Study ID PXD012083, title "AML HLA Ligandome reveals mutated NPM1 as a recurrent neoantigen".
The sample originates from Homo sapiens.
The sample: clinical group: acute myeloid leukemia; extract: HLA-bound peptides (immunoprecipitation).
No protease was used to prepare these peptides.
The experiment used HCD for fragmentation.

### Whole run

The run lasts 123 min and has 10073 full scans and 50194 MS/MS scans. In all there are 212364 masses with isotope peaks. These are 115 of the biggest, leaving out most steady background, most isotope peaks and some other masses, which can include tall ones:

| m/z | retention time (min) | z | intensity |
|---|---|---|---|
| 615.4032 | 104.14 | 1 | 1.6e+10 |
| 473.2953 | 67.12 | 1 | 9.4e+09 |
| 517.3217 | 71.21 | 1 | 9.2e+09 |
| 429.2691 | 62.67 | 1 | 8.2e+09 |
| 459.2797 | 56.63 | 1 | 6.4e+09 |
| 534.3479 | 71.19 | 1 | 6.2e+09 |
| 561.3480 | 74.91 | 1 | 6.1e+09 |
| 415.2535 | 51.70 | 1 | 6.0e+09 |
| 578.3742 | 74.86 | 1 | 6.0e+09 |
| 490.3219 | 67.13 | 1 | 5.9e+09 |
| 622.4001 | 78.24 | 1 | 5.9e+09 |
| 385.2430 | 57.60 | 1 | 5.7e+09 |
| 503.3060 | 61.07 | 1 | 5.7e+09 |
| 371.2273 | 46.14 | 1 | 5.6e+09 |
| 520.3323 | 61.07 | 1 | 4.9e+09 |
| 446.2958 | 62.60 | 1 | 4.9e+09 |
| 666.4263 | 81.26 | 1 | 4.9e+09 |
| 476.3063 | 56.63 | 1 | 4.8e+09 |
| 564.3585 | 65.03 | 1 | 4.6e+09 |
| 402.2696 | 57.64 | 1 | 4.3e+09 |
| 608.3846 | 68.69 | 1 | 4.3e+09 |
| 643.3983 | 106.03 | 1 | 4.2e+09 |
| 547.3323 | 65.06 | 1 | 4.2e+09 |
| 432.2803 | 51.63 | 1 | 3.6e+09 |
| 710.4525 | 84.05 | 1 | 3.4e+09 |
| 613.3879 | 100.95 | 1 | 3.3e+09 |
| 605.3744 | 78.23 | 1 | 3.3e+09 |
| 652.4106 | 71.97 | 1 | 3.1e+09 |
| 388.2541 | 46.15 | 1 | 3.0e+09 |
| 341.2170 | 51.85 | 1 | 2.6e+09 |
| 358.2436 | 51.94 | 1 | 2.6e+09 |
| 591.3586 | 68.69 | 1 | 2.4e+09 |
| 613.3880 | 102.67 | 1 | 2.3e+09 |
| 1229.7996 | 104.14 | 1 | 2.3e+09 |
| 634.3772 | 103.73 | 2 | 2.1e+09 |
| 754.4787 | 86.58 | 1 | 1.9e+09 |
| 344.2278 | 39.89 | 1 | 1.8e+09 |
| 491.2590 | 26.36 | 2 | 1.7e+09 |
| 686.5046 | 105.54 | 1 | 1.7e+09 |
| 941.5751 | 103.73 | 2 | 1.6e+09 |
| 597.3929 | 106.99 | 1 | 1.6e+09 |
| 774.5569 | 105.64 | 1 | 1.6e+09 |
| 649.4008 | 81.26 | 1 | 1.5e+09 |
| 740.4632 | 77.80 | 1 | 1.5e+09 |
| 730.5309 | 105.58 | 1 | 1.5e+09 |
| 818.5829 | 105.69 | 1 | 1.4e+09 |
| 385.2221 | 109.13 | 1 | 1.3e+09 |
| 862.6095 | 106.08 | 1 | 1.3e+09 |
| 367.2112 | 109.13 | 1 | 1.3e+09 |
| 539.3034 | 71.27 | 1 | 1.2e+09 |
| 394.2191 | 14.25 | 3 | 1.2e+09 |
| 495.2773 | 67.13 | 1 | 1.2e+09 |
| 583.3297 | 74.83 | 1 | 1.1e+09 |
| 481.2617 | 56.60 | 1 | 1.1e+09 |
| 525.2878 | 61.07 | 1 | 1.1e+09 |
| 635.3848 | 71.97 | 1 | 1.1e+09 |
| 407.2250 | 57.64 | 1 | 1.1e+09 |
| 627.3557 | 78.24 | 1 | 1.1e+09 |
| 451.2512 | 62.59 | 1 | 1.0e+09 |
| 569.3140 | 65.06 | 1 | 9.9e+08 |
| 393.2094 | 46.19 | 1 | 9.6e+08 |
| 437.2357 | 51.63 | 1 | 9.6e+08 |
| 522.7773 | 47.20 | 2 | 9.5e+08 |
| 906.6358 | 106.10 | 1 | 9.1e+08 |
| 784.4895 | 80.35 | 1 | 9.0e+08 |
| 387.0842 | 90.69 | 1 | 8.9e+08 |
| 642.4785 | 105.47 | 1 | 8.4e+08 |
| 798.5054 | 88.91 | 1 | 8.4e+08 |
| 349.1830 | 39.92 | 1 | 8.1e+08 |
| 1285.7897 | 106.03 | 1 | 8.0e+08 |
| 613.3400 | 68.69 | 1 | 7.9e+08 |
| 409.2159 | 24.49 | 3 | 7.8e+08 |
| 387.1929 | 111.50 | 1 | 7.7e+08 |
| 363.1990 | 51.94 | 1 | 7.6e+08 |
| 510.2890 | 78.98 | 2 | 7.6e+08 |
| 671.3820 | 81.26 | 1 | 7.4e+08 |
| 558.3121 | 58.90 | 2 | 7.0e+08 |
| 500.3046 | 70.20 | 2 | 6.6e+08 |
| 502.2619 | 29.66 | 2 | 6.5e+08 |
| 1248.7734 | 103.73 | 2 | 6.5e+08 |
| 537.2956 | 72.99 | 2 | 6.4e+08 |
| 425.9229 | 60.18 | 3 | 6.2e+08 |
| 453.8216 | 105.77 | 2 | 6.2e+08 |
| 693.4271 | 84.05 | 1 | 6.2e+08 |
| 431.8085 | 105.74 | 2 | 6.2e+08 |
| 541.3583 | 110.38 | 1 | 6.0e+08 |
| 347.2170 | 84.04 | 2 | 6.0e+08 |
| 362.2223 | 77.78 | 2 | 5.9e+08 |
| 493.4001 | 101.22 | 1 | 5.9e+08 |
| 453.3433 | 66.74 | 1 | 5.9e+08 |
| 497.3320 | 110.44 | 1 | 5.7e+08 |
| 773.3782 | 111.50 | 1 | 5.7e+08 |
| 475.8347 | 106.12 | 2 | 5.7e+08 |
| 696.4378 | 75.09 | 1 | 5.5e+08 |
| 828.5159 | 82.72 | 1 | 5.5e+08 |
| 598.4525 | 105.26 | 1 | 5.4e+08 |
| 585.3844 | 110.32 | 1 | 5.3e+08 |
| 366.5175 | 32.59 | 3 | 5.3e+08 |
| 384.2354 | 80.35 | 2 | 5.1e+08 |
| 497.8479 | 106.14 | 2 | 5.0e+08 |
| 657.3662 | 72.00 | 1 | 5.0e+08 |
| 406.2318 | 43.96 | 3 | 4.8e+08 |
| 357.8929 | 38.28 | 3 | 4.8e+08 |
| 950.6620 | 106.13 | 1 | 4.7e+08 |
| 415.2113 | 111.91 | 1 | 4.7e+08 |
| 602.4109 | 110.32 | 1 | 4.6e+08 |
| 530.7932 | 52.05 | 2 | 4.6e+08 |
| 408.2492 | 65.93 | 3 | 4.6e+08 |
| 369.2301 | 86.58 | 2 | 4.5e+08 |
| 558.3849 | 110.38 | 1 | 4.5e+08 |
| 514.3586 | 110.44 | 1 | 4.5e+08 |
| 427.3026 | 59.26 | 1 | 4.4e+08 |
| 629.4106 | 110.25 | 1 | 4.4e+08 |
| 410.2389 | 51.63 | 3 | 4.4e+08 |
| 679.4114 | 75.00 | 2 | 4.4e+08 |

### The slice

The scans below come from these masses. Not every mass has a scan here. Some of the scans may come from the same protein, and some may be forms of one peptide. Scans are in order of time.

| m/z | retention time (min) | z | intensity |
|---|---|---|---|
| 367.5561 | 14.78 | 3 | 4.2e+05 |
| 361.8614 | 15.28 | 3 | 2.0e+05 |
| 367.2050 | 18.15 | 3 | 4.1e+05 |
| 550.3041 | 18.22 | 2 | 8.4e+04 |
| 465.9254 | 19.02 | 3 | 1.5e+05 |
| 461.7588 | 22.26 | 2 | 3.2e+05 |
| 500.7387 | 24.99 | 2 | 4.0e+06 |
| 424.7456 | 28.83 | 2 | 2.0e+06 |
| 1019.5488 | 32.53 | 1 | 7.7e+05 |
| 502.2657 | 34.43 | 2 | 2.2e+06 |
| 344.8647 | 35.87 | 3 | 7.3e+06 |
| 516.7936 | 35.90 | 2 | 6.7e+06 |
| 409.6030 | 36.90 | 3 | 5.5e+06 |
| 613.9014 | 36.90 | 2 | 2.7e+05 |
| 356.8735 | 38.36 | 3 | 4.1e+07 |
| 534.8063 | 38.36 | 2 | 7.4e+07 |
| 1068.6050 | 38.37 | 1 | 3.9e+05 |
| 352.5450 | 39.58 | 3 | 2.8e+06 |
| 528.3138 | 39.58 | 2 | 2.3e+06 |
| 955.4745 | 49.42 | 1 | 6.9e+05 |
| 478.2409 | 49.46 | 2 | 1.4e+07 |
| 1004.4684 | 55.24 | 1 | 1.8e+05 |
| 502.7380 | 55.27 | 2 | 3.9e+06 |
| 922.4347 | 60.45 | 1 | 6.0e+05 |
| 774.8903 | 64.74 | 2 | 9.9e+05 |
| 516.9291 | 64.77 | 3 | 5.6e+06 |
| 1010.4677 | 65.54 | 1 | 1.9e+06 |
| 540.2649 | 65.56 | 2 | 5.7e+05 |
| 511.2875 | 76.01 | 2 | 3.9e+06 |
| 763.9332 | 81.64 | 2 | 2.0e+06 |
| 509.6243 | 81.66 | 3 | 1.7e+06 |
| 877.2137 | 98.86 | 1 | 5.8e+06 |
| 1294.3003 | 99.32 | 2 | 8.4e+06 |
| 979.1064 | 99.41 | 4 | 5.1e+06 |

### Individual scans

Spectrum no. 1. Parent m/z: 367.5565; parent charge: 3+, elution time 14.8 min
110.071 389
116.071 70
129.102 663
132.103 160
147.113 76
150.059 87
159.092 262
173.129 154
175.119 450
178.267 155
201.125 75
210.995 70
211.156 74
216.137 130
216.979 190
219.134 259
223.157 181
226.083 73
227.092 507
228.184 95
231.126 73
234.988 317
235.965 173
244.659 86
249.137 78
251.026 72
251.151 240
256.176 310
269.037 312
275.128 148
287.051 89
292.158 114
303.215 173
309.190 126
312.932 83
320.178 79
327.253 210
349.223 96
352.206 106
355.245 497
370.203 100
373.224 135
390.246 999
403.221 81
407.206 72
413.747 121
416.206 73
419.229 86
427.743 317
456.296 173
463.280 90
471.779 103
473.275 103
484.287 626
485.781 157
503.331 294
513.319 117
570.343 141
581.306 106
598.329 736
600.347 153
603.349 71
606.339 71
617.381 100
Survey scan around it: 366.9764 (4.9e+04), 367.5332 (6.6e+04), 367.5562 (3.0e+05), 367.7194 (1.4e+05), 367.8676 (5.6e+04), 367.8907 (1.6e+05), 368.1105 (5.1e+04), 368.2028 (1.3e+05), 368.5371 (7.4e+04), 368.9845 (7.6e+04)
ID: RVVENISKR (confidence 0.99)
Protein: F-box/LRR-repeat protein 20 (FBXL20, Q96IG2) (or a close relative)
Fragment assignments: 175.119 y1+, 228.184 a2+, 256.176 b2+, 303.215 y2+, 309.190 y5++, 327.253 a3+, 355.245 b3+, 373.224 y3-NH3+, 390.246 y3+, 456.296 a4+, 484.287 b4+, 503.331 y4+, 581.306 b5-NH3+, 598.329 b5+, 600.347 y5-NH3+, 617.381 y5+

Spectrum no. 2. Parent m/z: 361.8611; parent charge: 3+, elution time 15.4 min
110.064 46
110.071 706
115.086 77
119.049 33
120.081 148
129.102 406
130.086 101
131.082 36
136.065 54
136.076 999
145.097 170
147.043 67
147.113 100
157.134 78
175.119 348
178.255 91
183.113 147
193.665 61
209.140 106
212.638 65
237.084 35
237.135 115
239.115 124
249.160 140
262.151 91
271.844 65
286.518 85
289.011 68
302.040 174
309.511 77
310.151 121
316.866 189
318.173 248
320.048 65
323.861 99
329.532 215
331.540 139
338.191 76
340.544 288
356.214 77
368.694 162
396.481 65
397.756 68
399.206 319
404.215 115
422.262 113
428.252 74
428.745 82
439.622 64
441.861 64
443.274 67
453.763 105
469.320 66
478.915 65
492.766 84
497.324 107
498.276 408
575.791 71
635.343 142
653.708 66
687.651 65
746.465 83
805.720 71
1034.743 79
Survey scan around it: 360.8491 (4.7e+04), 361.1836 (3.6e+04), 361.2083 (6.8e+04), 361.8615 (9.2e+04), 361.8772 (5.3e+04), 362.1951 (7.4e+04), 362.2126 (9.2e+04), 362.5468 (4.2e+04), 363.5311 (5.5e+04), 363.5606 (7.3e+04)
ID: YLATHVHSR (confidence 0.99)
Protein: Torsin-4A (TOR4A, Q9NXH8)
Fragment assignments: 110.071 imm. H, 136.076 imm. Y, 175.119 y1+, 209.140 HV-CO internal, 237.135 HV internal, 239.115 TH internal, 249.160 a2+, 262.151 y2+, 310.151 ATH internal, 318.173 y5++, 368.694 y6++, 399.206 y3+, 404.215 y7++, 498.276 y4+, 635.343 y5+

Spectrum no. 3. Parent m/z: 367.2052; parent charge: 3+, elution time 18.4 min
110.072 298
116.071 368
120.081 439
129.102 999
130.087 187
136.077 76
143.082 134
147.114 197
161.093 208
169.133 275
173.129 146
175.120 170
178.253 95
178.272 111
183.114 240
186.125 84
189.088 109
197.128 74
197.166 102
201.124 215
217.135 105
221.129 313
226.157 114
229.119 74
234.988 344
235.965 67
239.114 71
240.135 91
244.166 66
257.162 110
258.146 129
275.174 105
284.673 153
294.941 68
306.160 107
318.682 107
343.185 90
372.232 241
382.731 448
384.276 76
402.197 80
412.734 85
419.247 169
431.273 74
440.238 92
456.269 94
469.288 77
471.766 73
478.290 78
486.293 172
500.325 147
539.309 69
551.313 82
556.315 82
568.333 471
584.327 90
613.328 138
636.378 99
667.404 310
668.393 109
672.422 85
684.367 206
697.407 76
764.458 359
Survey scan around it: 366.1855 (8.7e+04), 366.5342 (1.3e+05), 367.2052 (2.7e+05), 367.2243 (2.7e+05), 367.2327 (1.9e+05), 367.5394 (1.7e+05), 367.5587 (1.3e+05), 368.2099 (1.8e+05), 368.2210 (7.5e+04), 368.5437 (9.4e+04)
ID: STFPVHRQK (confidence 0.99)
Protein: Intraflagellar transport protein 122 homolog (IFT122, Q9HBG6)
Fragment assignments: 110.072 imm. H, 120.081 imm. F, 129.102 y1-H2O+, 130.087 y1-NH3+, 147.114 y1+, 161.093 a2+, 189.088 b2+, 257.162 y2-H2O+, 258.146 y2-NH3+, 275.174 y2+, 284.673 y4++, 382.731 y6++, 431.273 y3+, 456.269 y7++, 551.313 y4-NH3+, 568.333 y4+, 667.404 y5+, 764.458 y6+

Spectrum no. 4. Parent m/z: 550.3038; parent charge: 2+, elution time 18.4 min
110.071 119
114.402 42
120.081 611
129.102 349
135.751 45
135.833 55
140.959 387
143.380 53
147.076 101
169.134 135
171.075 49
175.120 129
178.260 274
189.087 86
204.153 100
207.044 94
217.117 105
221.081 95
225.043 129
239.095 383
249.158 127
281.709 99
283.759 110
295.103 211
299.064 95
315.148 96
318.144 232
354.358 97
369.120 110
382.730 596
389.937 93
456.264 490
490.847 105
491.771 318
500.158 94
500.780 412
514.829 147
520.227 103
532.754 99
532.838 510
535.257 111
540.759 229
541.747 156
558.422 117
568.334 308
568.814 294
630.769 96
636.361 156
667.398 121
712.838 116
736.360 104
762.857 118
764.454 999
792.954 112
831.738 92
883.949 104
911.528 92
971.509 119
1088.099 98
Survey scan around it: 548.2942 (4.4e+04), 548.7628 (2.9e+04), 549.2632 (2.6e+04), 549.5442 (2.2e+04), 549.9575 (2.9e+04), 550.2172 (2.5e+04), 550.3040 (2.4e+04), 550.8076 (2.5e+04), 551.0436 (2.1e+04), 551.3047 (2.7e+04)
The same neutral mass as scan 3, in a different charge state and at about the same time. Shared peaks include scan 3's b2+, y4+, y5+, y6+, y6++ and y7++.
ID: STFPVHRQK (confidence 0.98)
Protein: Intraflagellar transport protein 122 homolog (IFT122, Q9HBG6)
Fragment assignments: 110.071 imm. H, 120.081 imm. F, 129.102 y1-H2O+, 171.075 b2-H2O+, 189.087 b2+, 318.144 b3-H2O+, 382.730 y6++, 456.264 y7++, 568.334 y4+, 667.398 y5+, 764.454 y6+, 911.528 y7+

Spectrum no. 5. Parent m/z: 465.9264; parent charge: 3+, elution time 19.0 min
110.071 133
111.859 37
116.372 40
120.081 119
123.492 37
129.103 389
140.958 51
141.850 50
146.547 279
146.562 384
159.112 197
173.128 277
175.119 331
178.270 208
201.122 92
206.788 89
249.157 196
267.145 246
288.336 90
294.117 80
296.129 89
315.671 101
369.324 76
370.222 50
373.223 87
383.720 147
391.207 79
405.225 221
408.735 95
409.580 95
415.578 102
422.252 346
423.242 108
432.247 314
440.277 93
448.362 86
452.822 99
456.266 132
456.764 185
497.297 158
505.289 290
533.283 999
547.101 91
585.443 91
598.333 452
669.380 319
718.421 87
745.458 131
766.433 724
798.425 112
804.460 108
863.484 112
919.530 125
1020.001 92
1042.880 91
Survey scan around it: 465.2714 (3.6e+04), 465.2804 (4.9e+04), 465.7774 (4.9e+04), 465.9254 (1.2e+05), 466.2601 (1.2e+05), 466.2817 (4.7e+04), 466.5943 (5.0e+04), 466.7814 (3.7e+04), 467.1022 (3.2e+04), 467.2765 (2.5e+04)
ID: RTFQPPATGHKR (confidence 0.99)
Protein: Gasdermin-D (GSDMD, P57764)
Fragment assignments: 110.071 imm. H, 120.081 imm. F, 175.119 y1+, 267.145 b4++, 315.671 b5++, 383.720 y7++, 391.207 b7-NH3++, 405.225 b3+, 423.242 y3-NH3+, 432.247 y8++, 440.277 y3+, 497.297 y4+, 505.289 a4+, 533.283 b4+, 669.380 y6+, 766.433 y7+, 798.425 b7+, 863.484 y8+

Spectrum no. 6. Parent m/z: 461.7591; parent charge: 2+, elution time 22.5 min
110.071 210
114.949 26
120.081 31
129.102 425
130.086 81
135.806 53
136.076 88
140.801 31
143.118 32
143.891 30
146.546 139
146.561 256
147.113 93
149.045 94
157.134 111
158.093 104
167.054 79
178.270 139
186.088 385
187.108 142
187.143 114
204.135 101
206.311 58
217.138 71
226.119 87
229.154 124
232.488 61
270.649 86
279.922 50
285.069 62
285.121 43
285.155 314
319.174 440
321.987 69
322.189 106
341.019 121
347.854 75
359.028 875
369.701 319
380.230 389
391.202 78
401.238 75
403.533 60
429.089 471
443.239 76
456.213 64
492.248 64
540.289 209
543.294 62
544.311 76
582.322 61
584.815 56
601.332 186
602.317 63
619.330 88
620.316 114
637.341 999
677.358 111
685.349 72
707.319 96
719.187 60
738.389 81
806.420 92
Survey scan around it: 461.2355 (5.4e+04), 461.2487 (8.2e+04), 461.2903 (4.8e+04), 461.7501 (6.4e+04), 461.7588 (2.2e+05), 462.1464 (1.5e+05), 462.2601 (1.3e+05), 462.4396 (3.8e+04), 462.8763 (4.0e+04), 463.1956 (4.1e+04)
ID: ALHGPSGVGK (confidence 0.99)
Protein: Torsin-4A (TOR4A, Q9NXH8)
Fragment assignments: 110.071 imm. H, 129.102 y1-H2O+, 130.086 y1-NH3+, 147.113 y1+, 157.134 a2+, 187.108 y2-NH3+, 204.135 y2+, 322.189 b3+, 369.701 y8++, 544.311 y6+, 601.332 y7+, 620.316 b7+, 738.389 y8+

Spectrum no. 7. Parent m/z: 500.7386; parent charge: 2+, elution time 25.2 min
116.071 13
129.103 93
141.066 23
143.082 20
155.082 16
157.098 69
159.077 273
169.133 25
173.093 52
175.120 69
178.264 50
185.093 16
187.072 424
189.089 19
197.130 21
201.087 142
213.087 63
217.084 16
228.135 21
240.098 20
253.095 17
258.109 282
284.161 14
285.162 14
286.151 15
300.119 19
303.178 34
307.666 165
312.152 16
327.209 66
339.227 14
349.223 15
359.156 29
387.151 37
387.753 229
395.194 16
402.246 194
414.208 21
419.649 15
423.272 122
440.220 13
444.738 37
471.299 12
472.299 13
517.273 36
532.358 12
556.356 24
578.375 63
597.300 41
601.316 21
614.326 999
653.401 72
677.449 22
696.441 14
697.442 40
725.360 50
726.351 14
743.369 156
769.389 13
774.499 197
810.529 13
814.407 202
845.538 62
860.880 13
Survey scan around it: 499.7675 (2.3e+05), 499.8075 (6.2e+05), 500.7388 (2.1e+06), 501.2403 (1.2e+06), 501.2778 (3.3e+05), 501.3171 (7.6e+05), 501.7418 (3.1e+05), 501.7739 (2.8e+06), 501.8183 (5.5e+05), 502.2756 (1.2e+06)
ID: DAAEPDVQR (confidence 0.99)
Protein: Gasdermin-D (GSDMD, P57764)
Fragment assignments: 143.082 AA internal, 159.077 a2+, 173.093 AE-CO internal, 175.120 y1+, 185.093 PD-CO internal, 187.072 b2+, 201.087 AE internal, 213.087 PD internal, 228.135 VQ internal, 240.098 b3-H2O+, 258.109 b3+, 286.151 y2-NH3+, 303.178 y2+, 307.666 y5++, 359.156 a4+, 387.151 b4+, 402.246 y3+, 517.273 y4+, 597.300 y5-NH3+, 614.326 y5+, 725.360 y6-H2O+, 743.369 y6+, 814.407 y7+

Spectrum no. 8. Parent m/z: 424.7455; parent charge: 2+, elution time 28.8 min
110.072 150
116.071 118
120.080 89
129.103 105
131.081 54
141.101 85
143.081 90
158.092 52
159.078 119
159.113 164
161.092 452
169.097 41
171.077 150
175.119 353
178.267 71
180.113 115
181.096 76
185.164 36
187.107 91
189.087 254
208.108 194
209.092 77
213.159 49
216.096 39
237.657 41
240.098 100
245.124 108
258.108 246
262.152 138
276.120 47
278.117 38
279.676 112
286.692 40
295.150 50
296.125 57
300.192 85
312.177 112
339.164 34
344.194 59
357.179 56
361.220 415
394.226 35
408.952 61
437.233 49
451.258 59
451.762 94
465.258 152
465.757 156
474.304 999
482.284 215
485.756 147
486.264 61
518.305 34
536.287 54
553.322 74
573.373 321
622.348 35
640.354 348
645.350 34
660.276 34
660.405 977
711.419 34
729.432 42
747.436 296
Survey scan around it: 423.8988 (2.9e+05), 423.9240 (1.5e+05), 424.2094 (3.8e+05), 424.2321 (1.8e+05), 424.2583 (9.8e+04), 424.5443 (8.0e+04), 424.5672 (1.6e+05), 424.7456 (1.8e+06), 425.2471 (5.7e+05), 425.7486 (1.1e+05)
ID: TSSVIVSR (confidence 0.99)
Protein: F-box/WD repeat-containing protein 11 (FBXW11, Q9UKB1)
Fragment assignments: 158.092 y1-NH3+, 159.113 SV-CO internal, 161.092 a2+, 169.097 SV-H2O internal, 171.077 b2-H2O+, 175.119 y1+, 185.164 VI-CO internal, 187.107 SV internal, 189.087 b2+, 213.159 VI internal, 237.657 y4++, 245.124 y2-NH3+, 258.108 b3-H2O+, 262.152 y2+, 276.120 b3+, 300.192 SVI internal, 344.194 y3-NH3+, 357.179 b4-H2O+, 361.220 y3+, 474.304 y4+, 573.373 y5+, 660.405 y6+, 729.432 y7-H2O+, 747.436 y7+

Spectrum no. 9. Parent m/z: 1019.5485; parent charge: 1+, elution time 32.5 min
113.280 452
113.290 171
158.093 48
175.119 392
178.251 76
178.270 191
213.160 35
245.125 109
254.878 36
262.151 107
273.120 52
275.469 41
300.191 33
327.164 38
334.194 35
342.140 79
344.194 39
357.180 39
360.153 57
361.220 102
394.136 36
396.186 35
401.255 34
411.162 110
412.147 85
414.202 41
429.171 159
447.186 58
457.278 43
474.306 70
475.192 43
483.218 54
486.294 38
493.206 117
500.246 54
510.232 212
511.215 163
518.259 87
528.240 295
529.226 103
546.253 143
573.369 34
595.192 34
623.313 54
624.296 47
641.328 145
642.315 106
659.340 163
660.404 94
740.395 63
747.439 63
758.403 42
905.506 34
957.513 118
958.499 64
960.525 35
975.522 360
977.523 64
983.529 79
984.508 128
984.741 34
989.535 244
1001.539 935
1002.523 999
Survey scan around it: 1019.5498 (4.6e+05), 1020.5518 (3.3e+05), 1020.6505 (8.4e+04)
Against scan 8, this peptide measures about 171.06 Da heavier. Shared peaks include that scan's y1+, y2+, y3+, y4+, y5+, y6+ and y7+. Moved by the same mass: scan 8's b2+ to 360.153 (b4+ here), b3+ to 447.186 (b5+ here).
ID: NGTSSVIVSR (confidence 0.99)
Protein: F-box/WD repeat-containing protein 11 (FBXW11, Q9UKB1)
Fragment assignments: 175.119 y1+, 213.160 VI internal, 245.125 a3+, 262.151 y2+, 273.120 b3+, 300.191 SVI internal, 360.153 b4+, 361.220 y3+, 429.171 b5-H2O+, 447.186 b5+, 474.306 y4+, 518.259 a6+, 528.240 b6-H2O+, 529.226 b6-NH3+, 546.253 b6+, 573.369 y5+, 641.328 b7-H2O+, 642.315 b7-NH3+, 659.340 b7+, 660.404 y6+, 740.395 b8-H2O+, 747.439 y7+, 758.403 b8+, 905.506 y9+, 1001.539 precursor-H2O+, 1002.523 precursor-NH3+

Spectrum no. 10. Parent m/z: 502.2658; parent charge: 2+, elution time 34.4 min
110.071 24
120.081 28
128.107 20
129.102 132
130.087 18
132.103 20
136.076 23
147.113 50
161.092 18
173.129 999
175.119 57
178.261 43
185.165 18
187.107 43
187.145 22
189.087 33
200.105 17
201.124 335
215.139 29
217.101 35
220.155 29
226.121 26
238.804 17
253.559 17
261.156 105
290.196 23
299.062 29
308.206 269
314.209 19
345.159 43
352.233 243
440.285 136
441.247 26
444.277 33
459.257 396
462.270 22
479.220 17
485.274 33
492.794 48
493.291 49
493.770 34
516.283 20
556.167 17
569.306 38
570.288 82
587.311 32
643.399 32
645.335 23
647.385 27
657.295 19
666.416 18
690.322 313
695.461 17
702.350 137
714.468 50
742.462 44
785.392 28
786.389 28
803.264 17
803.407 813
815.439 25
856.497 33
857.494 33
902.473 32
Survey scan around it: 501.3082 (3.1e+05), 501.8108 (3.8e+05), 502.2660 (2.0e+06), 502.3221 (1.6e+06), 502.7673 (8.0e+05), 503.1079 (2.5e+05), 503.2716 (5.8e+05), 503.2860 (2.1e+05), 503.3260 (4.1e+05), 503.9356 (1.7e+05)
ID: TVLCQPTGGK (confidence 0.99)
Protein: Small ribosomal subunit protein eS27 (RPS27, P42677) (or a close relative)
Fragment assignments: 129.102 y1-H2O+, 130.087 y1-NH3+, 147.113 y1+, 173.129 a2+, 187.107 y2-NH3+, 201.124 b2+, 217.101 LC internal, 261.156 y3+, 314.209 b3+, 345.159 LCQ internal, 441.247 y5-H2O+, 459.257 y5+, 569.306 y6-H2O+, 570.288 y6-NH3+, 587.311 y6+, 690.322 y7+, 785.392 y8-H2O+, 786.389 y8-NH3+, 803.407 y8+, 902.473 y9+

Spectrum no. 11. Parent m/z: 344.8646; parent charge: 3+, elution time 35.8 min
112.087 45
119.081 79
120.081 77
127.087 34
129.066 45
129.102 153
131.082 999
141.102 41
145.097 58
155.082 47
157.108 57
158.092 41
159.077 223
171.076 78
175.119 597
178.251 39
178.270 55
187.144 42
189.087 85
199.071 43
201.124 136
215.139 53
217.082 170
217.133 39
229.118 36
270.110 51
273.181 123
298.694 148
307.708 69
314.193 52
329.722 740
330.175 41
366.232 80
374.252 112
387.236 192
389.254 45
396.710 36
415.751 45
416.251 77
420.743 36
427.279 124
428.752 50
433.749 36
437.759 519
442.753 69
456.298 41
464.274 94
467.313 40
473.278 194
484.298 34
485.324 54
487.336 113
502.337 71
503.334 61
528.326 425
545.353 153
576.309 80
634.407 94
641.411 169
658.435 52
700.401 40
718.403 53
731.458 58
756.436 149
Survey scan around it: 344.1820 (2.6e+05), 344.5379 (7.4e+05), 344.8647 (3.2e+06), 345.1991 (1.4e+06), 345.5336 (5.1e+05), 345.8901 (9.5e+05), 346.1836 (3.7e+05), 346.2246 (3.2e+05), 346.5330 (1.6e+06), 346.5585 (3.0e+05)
ID: SATDITLRR (confidence 0.99)
Protein: F-box/WD repeat-containing protein 11 (FBXW11, Q9UKB1)
Fragment assignments: 112.087 imm. R-NH3, 131.082 a2+, 157.108 y1-H2O+, 158.092 y1-NH3+, 159.077 b2+, 175.119 y1+, 187.144 IT-CO internal, 189.087 TD-CO internal, 199.071 TD-H2O internal, 201.124 DI-CO internal, 215.139 IT internal, 217.082 TD internal, 229.118 DI internal, 273.181 y4++, 314.193 y2-NH3+, 329.722 y5++, 387.236 y6++, 427.279 y3-NH3+, 428.752 y7-H2O++, 437.759 y7++, 464.274 y8-H2O++, 473.278 y8++, 528.326 y4-NH3+, 545.353 y4+, 641.411 y5-NH3+, 658.435 y5+, 756.436 y6-NH3+

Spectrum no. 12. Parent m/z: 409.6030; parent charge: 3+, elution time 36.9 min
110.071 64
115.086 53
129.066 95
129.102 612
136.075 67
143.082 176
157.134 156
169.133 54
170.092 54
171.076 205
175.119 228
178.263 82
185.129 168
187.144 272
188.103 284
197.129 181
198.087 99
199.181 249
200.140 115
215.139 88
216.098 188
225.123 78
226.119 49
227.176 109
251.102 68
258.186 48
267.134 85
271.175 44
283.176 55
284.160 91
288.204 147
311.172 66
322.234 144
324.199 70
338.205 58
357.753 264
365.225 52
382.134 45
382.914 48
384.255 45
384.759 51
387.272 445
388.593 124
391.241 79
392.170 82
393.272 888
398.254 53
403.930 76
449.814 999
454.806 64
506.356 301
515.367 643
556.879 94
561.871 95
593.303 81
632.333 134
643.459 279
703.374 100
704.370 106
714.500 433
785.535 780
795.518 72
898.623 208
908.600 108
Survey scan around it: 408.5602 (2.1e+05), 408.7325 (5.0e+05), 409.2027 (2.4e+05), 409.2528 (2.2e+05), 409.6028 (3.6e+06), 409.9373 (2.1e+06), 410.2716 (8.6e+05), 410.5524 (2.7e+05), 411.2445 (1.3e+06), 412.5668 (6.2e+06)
ID: NTIIAAKKVLR (confidence 0.99)
Protein: Bifunctional methylenetetrahydrofolate dehydrogenase/cyclohydrolase, mitochondrial (MTHFD2, P13995)
Fragment assignments: 115.086 AA-CO internal, 143.082 AA internal, 157.134 IA-CO internal, 175.119 y1+, 185.129 IA internal, 187.144 TI-CO internal, 188.103 a2+, 197.129 TI-H2O internal, 198.087 b2-H2O+, 199.181 II-CO internal, 200.140 AK internal, 215.139 TI internal, 216.098 b2+, 227.176 II internal, 258.186 y4++, 271.175 y2-NH3+, 288.204 y2+, 311.172 b3-H2O+, 322.234 y5++, 357.753 y6++, 384.759 y7-NH3++, 387.272 y3+, 393.272 y7++, 403.930 precursor-NH3+++, 449.814 y8++, 506.356 y9++, 515.367 y4+, 556.879 y10++, 643.459 y5+, 714.500 y6+, 785.535 y7+, 898.623 y8+

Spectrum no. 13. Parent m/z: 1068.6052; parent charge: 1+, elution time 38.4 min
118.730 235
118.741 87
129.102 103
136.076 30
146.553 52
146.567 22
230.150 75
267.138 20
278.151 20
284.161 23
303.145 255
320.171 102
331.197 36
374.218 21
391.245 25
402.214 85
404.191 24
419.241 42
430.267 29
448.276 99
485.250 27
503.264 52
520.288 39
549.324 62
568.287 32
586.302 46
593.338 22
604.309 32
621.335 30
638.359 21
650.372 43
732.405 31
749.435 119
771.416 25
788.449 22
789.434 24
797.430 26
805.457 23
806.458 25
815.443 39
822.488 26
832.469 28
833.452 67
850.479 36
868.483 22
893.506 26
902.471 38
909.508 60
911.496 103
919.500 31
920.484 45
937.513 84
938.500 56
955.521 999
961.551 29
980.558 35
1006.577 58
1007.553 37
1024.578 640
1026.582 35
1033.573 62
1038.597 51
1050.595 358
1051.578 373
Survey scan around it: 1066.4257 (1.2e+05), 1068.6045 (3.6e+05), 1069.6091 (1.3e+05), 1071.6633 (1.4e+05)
ID: YRVTTKTSL (confidence 0.99)
Protein: Sorting nexin-2 (SNX2, O60749)
Fragment assignments: 136.076 imm. Y, 320.171 b2+, 331.197 TTK internal, 391.245 a3+, 419.241 b3+, 430.267 y4-H2O+, 448.276 y4+, 503.264 b4-NH3+, 520.288 b4+, 549.324 y5+, 593.338 a5+, 604.309 b5-NH3+, 621.335 b5+, 650.372 y6+, 732.405 b6-NH3+, 749.435 b6+, 822.488 a7+, 832.469 b7-H2O+, 833.452 b7-NH3+, 850.479 b7+, 919.500 b8-H2O+, 920.484 b8-NH3+, 937.513 b8+, 1050.595 precursor-H2O+, 1051.578 precursor-NH3+

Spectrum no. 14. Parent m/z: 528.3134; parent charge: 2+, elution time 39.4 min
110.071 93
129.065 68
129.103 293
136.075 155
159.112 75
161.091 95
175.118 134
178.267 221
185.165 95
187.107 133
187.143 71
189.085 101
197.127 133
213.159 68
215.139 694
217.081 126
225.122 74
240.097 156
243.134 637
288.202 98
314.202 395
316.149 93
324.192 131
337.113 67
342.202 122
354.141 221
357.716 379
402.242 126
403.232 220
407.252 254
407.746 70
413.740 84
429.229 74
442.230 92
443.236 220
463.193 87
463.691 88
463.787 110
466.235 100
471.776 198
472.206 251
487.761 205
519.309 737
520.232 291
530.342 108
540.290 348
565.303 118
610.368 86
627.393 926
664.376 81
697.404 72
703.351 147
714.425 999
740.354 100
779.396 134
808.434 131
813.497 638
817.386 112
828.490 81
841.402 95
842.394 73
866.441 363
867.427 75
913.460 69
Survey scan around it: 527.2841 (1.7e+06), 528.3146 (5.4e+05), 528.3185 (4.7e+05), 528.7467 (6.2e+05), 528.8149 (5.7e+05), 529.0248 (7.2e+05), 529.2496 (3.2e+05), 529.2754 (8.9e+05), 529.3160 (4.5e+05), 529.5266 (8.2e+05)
ID: ELVSPKLNR (confidence 0.99)
Protein: Exosome complex component RRP45 (EXOSC9, Q06265)
Fragment assignments: 159.112 VS-CO internal, 175.118 y1+, 185.165 LV-CO internal, 187.107 VS internal, 213.159 LV internal, 215.139 a2+, 225.122 b2-H2O+, 243.134 b2+, 314.202 y5++, 324.192 b3-H2O+, 342.202 b3+, 357.716 y6++, 402.242 y3+, 407.252 y7++, 429.229 b4+, 463.787 y8++, 519.309 precursor-H2O++, 530.342 y4+, 610.368 y5-NH3+, 627.393 y5+, 697.404 y6-NH3+, 714.425 y6+, 813.497 y7+

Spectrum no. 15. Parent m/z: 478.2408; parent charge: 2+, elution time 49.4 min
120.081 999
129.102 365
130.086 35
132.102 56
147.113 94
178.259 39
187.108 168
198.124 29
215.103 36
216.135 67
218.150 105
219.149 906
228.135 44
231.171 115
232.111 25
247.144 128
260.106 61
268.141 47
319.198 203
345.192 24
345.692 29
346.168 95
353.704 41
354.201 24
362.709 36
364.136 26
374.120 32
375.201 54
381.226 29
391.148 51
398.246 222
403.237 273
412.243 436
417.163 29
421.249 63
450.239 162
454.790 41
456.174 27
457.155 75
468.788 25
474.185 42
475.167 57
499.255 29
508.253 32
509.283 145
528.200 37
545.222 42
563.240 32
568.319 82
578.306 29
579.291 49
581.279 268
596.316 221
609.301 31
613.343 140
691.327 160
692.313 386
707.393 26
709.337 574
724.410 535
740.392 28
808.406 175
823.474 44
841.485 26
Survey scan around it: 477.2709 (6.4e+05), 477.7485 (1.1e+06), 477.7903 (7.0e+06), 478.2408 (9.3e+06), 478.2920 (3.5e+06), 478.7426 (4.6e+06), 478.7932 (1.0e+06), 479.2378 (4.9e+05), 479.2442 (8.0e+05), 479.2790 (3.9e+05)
ID: FVQMMTAK (confidence 0.99)
Protein: Calmodulin-1 (CALM1, P0DP23)
Fragment assignments: 120.081 imm. F, 129.102 y1-H2O+, 130.086 y1-NH3+, 147.113 y1+, 218.150 y2+, 219.149 a2+, 228.135 VQ internal, 232.111 QM-CO internal, 247.144 b2+, 260.106 QM internal, 319.198 y3+, 346.168 y6-H2O++, 364.136 MMT internal, 375.201 b3+, 391.148 QMM internal, 450.239 y4+, 581.279 y5+, 691.327 y6-H2O+, 692.313 y6-NH3+, 709.337 y6+, 808.406 y7+

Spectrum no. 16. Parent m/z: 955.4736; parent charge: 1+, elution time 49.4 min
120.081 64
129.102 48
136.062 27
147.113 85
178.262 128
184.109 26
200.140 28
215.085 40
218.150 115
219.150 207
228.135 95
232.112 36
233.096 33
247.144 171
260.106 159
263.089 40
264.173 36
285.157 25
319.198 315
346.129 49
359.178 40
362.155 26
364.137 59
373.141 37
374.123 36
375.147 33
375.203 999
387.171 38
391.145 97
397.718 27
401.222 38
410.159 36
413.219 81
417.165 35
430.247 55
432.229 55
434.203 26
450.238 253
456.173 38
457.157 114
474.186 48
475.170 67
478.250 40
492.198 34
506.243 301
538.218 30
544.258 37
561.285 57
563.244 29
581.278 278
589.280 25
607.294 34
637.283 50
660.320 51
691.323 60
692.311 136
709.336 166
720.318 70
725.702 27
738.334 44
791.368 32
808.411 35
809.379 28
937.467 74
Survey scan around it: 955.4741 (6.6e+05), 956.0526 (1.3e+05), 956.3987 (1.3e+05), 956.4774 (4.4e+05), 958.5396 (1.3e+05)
The same neutral mass as scan 15, at another charge and at about the same time. Shared peaks include that scan's b3+, y1+, y2+, y3+, y4+, y5+, y6+ and y7+.
ID: FVQMMTAK (confidence 0.99)
Protein: Calmodulin-1 (CALM1, P0DP23)
Fragment assignments: 120.081 imm. F, 129.102 y1-H2O+, 147.113 y1+, 200.140 y2-H2O+, 215.085 MT-H2O internal, 218.150 y2+, 219.150 a2+, 228.135 VQ internal, 232.112 QM-CO internal, 233.096 MT internal, 247.144 b2+, 260.106 QM internal, 263.089 MM internal, 319.198 y3+, 359.178 VQM internal, 364.137 MMT internal, 375.203 b3+, 391.145 QMM internal, 432.229 y4-H2O+, 450.238 y4+, 478.250 a4+, 492.198 QMMT internal, 506.243 b4+, 581.278 y5+, 637.283 b5+, 691.323 y6-H2O+, 692.311 y6-NH3+, 709.336 y6+, 720.318 b6-H2O+, 738.334 b6+, 808.411 y7+, 937.467 precursor-H2O+

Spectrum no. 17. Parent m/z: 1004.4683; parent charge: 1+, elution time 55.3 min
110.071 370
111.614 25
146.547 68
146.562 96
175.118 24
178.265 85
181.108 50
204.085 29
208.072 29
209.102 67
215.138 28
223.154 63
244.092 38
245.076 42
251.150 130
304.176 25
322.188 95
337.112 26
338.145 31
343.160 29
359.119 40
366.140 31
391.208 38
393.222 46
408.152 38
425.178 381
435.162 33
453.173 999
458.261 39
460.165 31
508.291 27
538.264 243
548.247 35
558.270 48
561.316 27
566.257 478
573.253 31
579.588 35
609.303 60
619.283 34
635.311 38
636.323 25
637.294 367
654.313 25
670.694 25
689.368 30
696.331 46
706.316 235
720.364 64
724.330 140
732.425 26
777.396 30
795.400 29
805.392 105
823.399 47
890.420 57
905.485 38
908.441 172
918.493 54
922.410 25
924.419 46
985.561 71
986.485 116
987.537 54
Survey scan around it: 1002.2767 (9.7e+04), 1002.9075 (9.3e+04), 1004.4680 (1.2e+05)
ID: DEAHLASVY (confidence 0.99)
Protein: E3 ubiquitin-protein ligase TRIM23 (TRIM23, P36406)
Fragment assignments: 110.071 imm. H, 181.108 AH-CO internal, 209.102 AH internal, 223.154 HL-CO internal, 245.076 b2+, 251.150 HL internal, 322.188 AHL internal, 338.145 EAH internal, 393.222 AHLA internal, 425.178 a4+, 435.162 b4-H2O+, 453.173 b4+, 538.264 a5+, 548.247 b5-H2O+, 566.257 b5+, 609.303 a6+, 619.283 b6-H2O+, 637.294 b6+, 689.368 y6+, 696.331 a7+, 706.316 b7-H2O+, 724.330 b7+, 795.400 a8+, 805.392 b8-H2O+, 823.399 b8+

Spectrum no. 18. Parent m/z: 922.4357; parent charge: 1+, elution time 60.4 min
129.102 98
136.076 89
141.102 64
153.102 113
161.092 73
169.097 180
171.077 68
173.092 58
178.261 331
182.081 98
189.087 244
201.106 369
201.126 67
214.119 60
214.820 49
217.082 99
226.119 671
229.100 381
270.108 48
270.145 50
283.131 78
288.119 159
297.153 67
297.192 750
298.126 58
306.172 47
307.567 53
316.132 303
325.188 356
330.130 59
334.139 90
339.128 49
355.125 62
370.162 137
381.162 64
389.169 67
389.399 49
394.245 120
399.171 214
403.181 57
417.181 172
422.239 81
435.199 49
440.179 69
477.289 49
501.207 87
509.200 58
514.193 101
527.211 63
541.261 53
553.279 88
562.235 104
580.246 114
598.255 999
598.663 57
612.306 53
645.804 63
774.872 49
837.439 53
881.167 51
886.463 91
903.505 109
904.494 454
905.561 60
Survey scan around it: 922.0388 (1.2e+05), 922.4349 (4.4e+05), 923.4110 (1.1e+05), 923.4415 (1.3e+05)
ID: PAGVPMSTY (confidence 0.99)
Protein: Ubiquinol-cytochrome c reductase complex assembly factor 6 (UQCC6, Q69YU5)
Fragment assignments: 136.076 imm. Y, 141.102 a2+, 169.097 b2+, 182.081 y1+, 226.119 b3+, 283.131 y2+, 297.192 a4+, 316.132 PMS internal, 325.188 b4+, 370.162 y3+, 394.245 a5+, 417.181 PMST internal, 422.239 b5+, 501.207 y4+, 553.279 b6+, 580.246 y5-H2O+, 598.255 y5+

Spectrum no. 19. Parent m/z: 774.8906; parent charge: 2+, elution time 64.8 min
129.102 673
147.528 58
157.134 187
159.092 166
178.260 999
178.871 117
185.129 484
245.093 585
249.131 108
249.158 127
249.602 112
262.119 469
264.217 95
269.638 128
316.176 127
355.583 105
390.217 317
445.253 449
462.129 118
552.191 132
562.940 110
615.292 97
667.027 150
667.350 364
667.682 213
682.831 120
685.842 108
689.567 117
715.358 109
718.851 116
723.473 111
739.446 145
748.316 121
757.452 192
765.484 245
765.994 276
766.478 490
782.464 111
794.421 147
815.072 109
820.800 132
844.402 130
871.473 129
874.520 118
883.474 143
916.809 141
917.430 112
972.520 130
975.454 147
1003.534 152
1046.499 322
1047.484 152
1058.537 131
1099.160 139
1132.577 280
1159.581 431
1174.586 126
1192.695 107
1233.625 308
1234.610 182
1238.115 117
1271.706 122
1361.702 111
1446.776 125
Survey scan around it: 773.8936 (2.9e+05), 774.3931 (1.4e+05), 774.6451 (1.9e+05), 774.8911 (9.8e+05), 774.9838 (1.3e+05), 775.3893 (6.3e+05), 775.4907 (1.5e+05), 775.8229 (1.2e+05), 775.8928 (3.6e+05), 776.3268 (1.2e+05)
ID: LAMTEEEKNIKWG (confidence 0.99)
Protein: Elongation factor Tu, mitochondrial (TUFM, P49411)
Fragment assignments: 157.134 a2+, 159.092 imm. W, 185.129 b2+, 262.119 y2+, 316.176 b3+, 390.217 y3+, 682.831 y11++, 1003.534 y8+, 1046.499 b9+, 1132.577 y9+, 1159.581 b10+, 1233.625 y10+

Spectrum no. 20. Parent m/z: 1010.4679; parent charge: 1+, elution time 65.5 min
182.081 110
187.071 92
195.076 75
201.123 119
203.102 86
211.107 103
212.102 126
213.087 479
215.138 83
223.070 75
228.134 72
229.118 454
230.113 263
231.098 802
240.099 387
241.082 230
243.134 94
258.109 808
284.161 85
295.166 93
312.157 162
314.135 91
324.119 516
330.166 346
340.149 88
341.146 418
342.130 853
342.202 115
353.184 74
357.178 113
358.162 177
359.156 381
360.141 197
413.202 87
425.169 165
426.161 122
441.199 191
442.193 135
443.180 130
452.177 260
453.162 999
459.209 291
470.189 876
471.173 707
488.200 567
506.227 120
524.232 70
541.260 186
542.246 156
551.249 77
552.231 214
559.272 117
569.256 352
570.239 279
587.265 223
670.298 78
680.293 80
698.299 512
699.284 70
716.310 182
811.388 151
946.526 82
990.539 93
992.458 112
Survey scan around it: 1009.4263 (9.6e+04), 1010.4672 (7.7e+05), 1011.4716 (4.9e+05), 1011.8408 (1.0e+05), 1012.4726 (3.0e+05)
ID: QETEVELY (confidence 0.99)
Protein: Ras-related protein Rab-7a (RAB7A, P51149)
Fragment assignments: 182.081 y1+, 230.113 a2+, 258.109 b2+, 295.166 y2+, 312.157 TEV-H2O internal, 330.166 TEV internal, 340.149 EVE-H2O internal, 342.130 ETE-H2O internal, 342.202 VEL internal, 358.162 EVE internal, 359.156 b3+, 360.141 ETE internal, 459.209 ETEV internal, 470.189 b4-H2O+, 471.173 b4-NH3+, 488.200 b4+, 559.272 a5+, 569.256 b5-H2O+, 570.239 b5-NH3+, 587.265 b5+, 698.299 b6-H2O+, 699.284 b6-NH3+, 716.310 b6+, 811.388 b7-H2O+, 992.458 precursor-H2O+

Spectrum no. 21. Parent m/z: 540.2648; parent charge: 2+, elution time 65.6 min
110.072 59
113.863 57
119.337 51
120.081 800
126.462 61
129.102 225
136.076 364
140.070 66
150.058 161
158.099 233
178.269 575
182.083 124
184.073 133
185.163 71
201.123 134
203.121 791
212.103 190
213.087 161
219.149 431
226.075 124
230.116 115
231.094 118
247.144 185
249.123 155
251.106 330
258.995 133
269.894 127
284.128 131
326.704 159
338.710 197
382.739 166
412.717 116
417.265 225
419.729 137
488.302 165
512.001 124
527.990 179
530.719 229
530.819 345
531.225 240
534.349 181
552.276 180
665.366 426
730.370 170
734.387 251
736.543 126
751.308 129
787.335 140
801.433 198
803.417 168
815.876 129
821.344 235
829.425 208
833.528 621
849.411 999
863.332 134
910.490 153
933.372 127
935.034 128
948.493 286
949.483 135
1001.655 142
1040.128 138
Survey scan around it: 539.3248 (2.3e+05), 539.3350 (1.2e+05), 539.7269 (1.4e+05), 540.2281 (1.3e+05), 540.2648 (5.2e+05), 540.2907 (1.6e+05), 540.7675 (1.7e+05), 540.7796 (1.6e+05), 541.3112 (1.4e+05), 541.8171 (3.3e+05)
ID: MVDDRLVTM (confidence 0.99)
Protein: Ras-related protein Rab-7a (RAB7A, P51149)
Fragment assignments: 150.058 y1+, 203.121 a2+, 251.106 y2+, 730.370 b6+, 734.387 y6+, 801.433 a7+, 829.425 b7+, 849.411 y7+, 948.493 y8+

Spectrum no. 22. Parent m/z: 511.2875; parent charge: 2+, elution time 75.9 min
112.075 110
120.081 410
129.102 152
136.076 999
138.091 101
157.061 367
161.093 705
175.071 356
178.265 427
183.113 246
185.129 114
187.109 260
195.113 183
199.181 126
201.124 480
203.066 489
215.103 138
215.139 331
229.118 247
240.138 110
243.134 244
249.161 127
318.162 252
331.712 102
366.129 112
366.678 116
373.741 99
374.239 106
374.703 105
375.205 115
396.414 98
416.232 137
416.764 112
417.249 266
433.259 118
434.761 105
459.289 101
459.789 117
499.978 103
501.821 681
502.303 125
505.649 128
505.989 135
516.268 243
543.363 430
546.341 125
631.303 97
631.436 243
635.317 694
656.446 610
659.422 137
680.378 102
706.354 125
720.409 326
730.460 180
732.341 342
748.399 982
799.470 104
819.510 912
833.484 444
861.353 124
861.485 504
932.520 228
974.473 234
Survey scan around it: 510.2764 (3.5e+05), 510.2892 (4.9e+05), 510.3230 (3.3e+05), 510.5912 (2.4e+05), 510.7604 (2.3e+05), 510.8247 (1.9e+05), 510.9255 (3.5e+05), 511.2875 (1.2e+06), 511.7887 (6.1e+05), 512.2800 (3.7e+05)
ID: SDYIRLIAA (confidence 0.99)
Protein: Sorting nexin-2 (SNX2, O60749)
Fragment assignments: 136.076 imm. Y, 161.093 y2+, 175.071 a2+, 185.129 IA internal, 203.066 b2+, 318.162 b5++, 366.129 b3+, 374.703 b6++, 433.259 YIR internal, 543.363 y5+, 546.341 YIRL internal, 635.317 b5+, 656.446 y6+, 720.409 a6+, 748.399 b6+, 819.510 y7+, 833.484 a7+, 861.485 b7+, 932.520 b8+

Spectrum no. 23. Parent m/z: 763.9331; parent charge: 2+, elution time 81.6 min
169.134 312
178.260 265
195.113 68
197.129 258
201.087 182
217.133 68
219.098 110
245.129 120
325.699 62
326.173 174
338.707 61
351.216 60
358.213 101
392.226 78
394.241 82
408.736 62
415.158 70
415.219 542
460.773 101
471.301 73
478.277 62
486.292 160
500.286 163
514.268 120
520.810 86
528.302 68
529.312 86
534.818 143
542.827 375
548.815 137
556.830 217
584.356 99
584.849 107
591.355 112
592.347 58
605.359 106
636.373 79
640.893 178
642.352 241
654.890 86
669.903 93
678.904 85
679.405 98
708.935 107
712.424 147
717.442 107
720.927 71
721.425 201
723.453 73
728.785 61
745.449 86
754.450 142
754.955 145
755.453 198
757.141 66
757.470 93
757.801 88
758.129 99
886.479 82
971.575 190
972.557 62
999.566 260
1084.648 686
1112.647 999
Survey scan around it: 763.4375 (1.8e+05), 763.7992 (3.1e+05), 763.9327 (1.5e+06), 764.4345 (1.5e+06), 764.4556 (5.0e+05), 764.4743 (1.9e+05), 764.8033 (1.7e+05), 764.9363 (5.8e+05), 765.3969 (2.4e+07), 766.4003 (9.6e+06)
ID: RDLEKPFLLPVEA (confidence 0.99)
Protein: Elongation factor Tu, mitochondrial (TUFM, P49411)
Fragment assignments: 201.087 y2-H2O+, 219.098 y2+, 326.173 PVE internal, 358.213 PFL internal, 415.219 y4+, 471.301 PFLL internal, 500.286 b8++, 514.268 b4+, 528.302 y5+, 556.830 b9++, 605.359 b10++, 642.352 b5+, 654.890 b11++, 886.479 b7+, 971.575 a8+, 999.566 b8+, 1084.648 a9+, 1112.647 b9+

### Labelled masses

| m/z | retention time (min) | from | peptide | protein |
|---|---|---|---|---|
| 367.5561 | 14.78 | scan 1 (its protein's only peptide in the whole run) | RVVENISKR | FBXL20 (or a close relative) (rests on one peptide) |
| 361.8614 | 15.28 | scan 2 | YLATHVHSR | TOR4A |
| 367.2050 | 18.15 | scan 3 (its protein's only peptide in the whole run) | STFPVHRQK | IFT122 (rests on one peptide) |
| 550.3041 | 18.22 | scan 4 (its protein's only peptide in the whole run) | STFPVHRQK | IFT122 (rests on one peptide) |
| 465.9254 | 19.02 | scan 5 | RTFQPPATGHKR | GSDMD |
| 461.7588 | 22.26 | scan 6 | ALHGPSGVGK | TOR4A |
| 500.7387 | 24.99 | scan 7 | DAAEPDVQR | GSDMD |
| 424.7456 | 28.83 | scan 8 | TSSVIVSR | FBXW11 |
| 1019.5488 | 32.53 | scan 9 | NGTSSVIVSR | FBXW11 |
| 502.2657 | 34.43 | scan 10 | TVLCQPTGGK | RPS27 (or a close relative) |
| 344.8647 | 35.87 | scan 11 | SATDITLRR | FBXW11 |
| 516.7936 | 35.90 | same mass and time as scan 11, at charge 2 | SATDITLRR | FBXW11 |
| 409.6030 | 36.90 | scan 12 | NTIIAAKKVLR | MTHFD2 |
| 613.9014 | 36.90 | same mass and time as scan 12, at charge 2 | NTIIAAKKVLR | MTHFD2 |
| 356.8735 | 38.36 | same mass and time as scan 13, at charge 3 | YRVTTKTSL | SNX2 |
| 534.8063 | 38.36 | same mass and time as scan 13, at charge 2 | YRVTTKTSL | SNX2 |
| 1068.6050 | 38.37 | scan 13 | YRVTTKTSL | SNX2 |
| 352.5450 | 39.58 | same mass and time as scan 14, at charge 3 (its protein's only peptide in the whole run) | ELVSPKLNR | EXOSC9 (rests on one peptide) |
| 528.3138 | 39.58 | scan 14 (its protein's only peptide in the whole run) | ELVSPKLNR | EXOSC9 (rests on one peptide) |
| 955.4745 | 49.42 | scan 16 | FVQMMTAK | CALM1 |
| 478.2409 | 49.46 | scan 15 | FVQMMTAK | CALM1 |
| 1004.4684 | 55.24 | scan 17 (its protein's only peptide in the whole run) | DEAHLASVY | TRIM23 (rests on one peptide) |
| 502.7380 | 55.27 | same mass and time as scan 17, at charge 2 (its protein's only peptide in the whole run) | DEAHLASVY | TRIM23 (rests on one peptide) |
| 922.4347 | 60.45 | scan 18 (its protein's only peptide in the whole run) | PAGVPMSTY | UQCC6 (rests on one peptide) |
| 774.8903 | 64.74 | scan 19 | LAMTEEEKNIKWG | TUFM |
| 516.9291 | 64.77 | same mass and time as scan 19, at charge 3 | LAMTEEEKNIKWG | TUFM |
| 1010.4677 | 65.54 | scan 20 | QETEVELY | RAB7A |
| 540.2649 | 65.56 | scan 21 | MVDDRLVTM | RAB7A |
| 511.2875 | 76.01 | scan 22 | SDYIRLIAA | SNX2 |
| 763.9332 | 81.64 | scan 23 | RDLEKPFLLPVEA | TUFM |
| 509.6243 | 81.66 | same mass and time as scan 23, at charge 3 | RDLEKPFLLPVEA | TUFM |
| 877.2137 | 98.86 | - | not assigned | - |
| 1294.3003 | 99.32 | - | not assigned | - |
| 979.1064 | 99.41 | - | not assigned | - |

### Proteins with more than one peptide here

- Scans 2 and 6: 2 peptides of Torsin-4A (TOR4A, Q9NXH8). These scans cover residues 178-186 and 191-200 of its 423 residues.
- Scans 5 and 7: 2 peptides of Gasdermin-D (GSDMD, P57764). These scans cover residues 68-76 and 238-249 of its 484 residues.
- Scans 8, 9 and 11: 3 peptides of F-box/WD repeat-containing protein 11 (FBXW11, Q9UKB1). These scans cover residues 52-61 and 349-357 of its 542 residues.
- Scans 13 and 22: 2 peptides of Sorting nexin-2 (SNX2, O60749). These scans cover residues 162-170 and 394-402 of its 519 residues.
- Scans 19 and 23: 2 peptides of Elongation factor Tu, mitochondrial (TUFM, P49411). These scans cover residues 255-267 and 443-455 of its 455 residues.
- Scans 20 and 21: 2 peptides of Ras-related protein Rab-7a (RAB7A, P51149). These scans cover residues 51-59 and 176-183 of its 207 residues.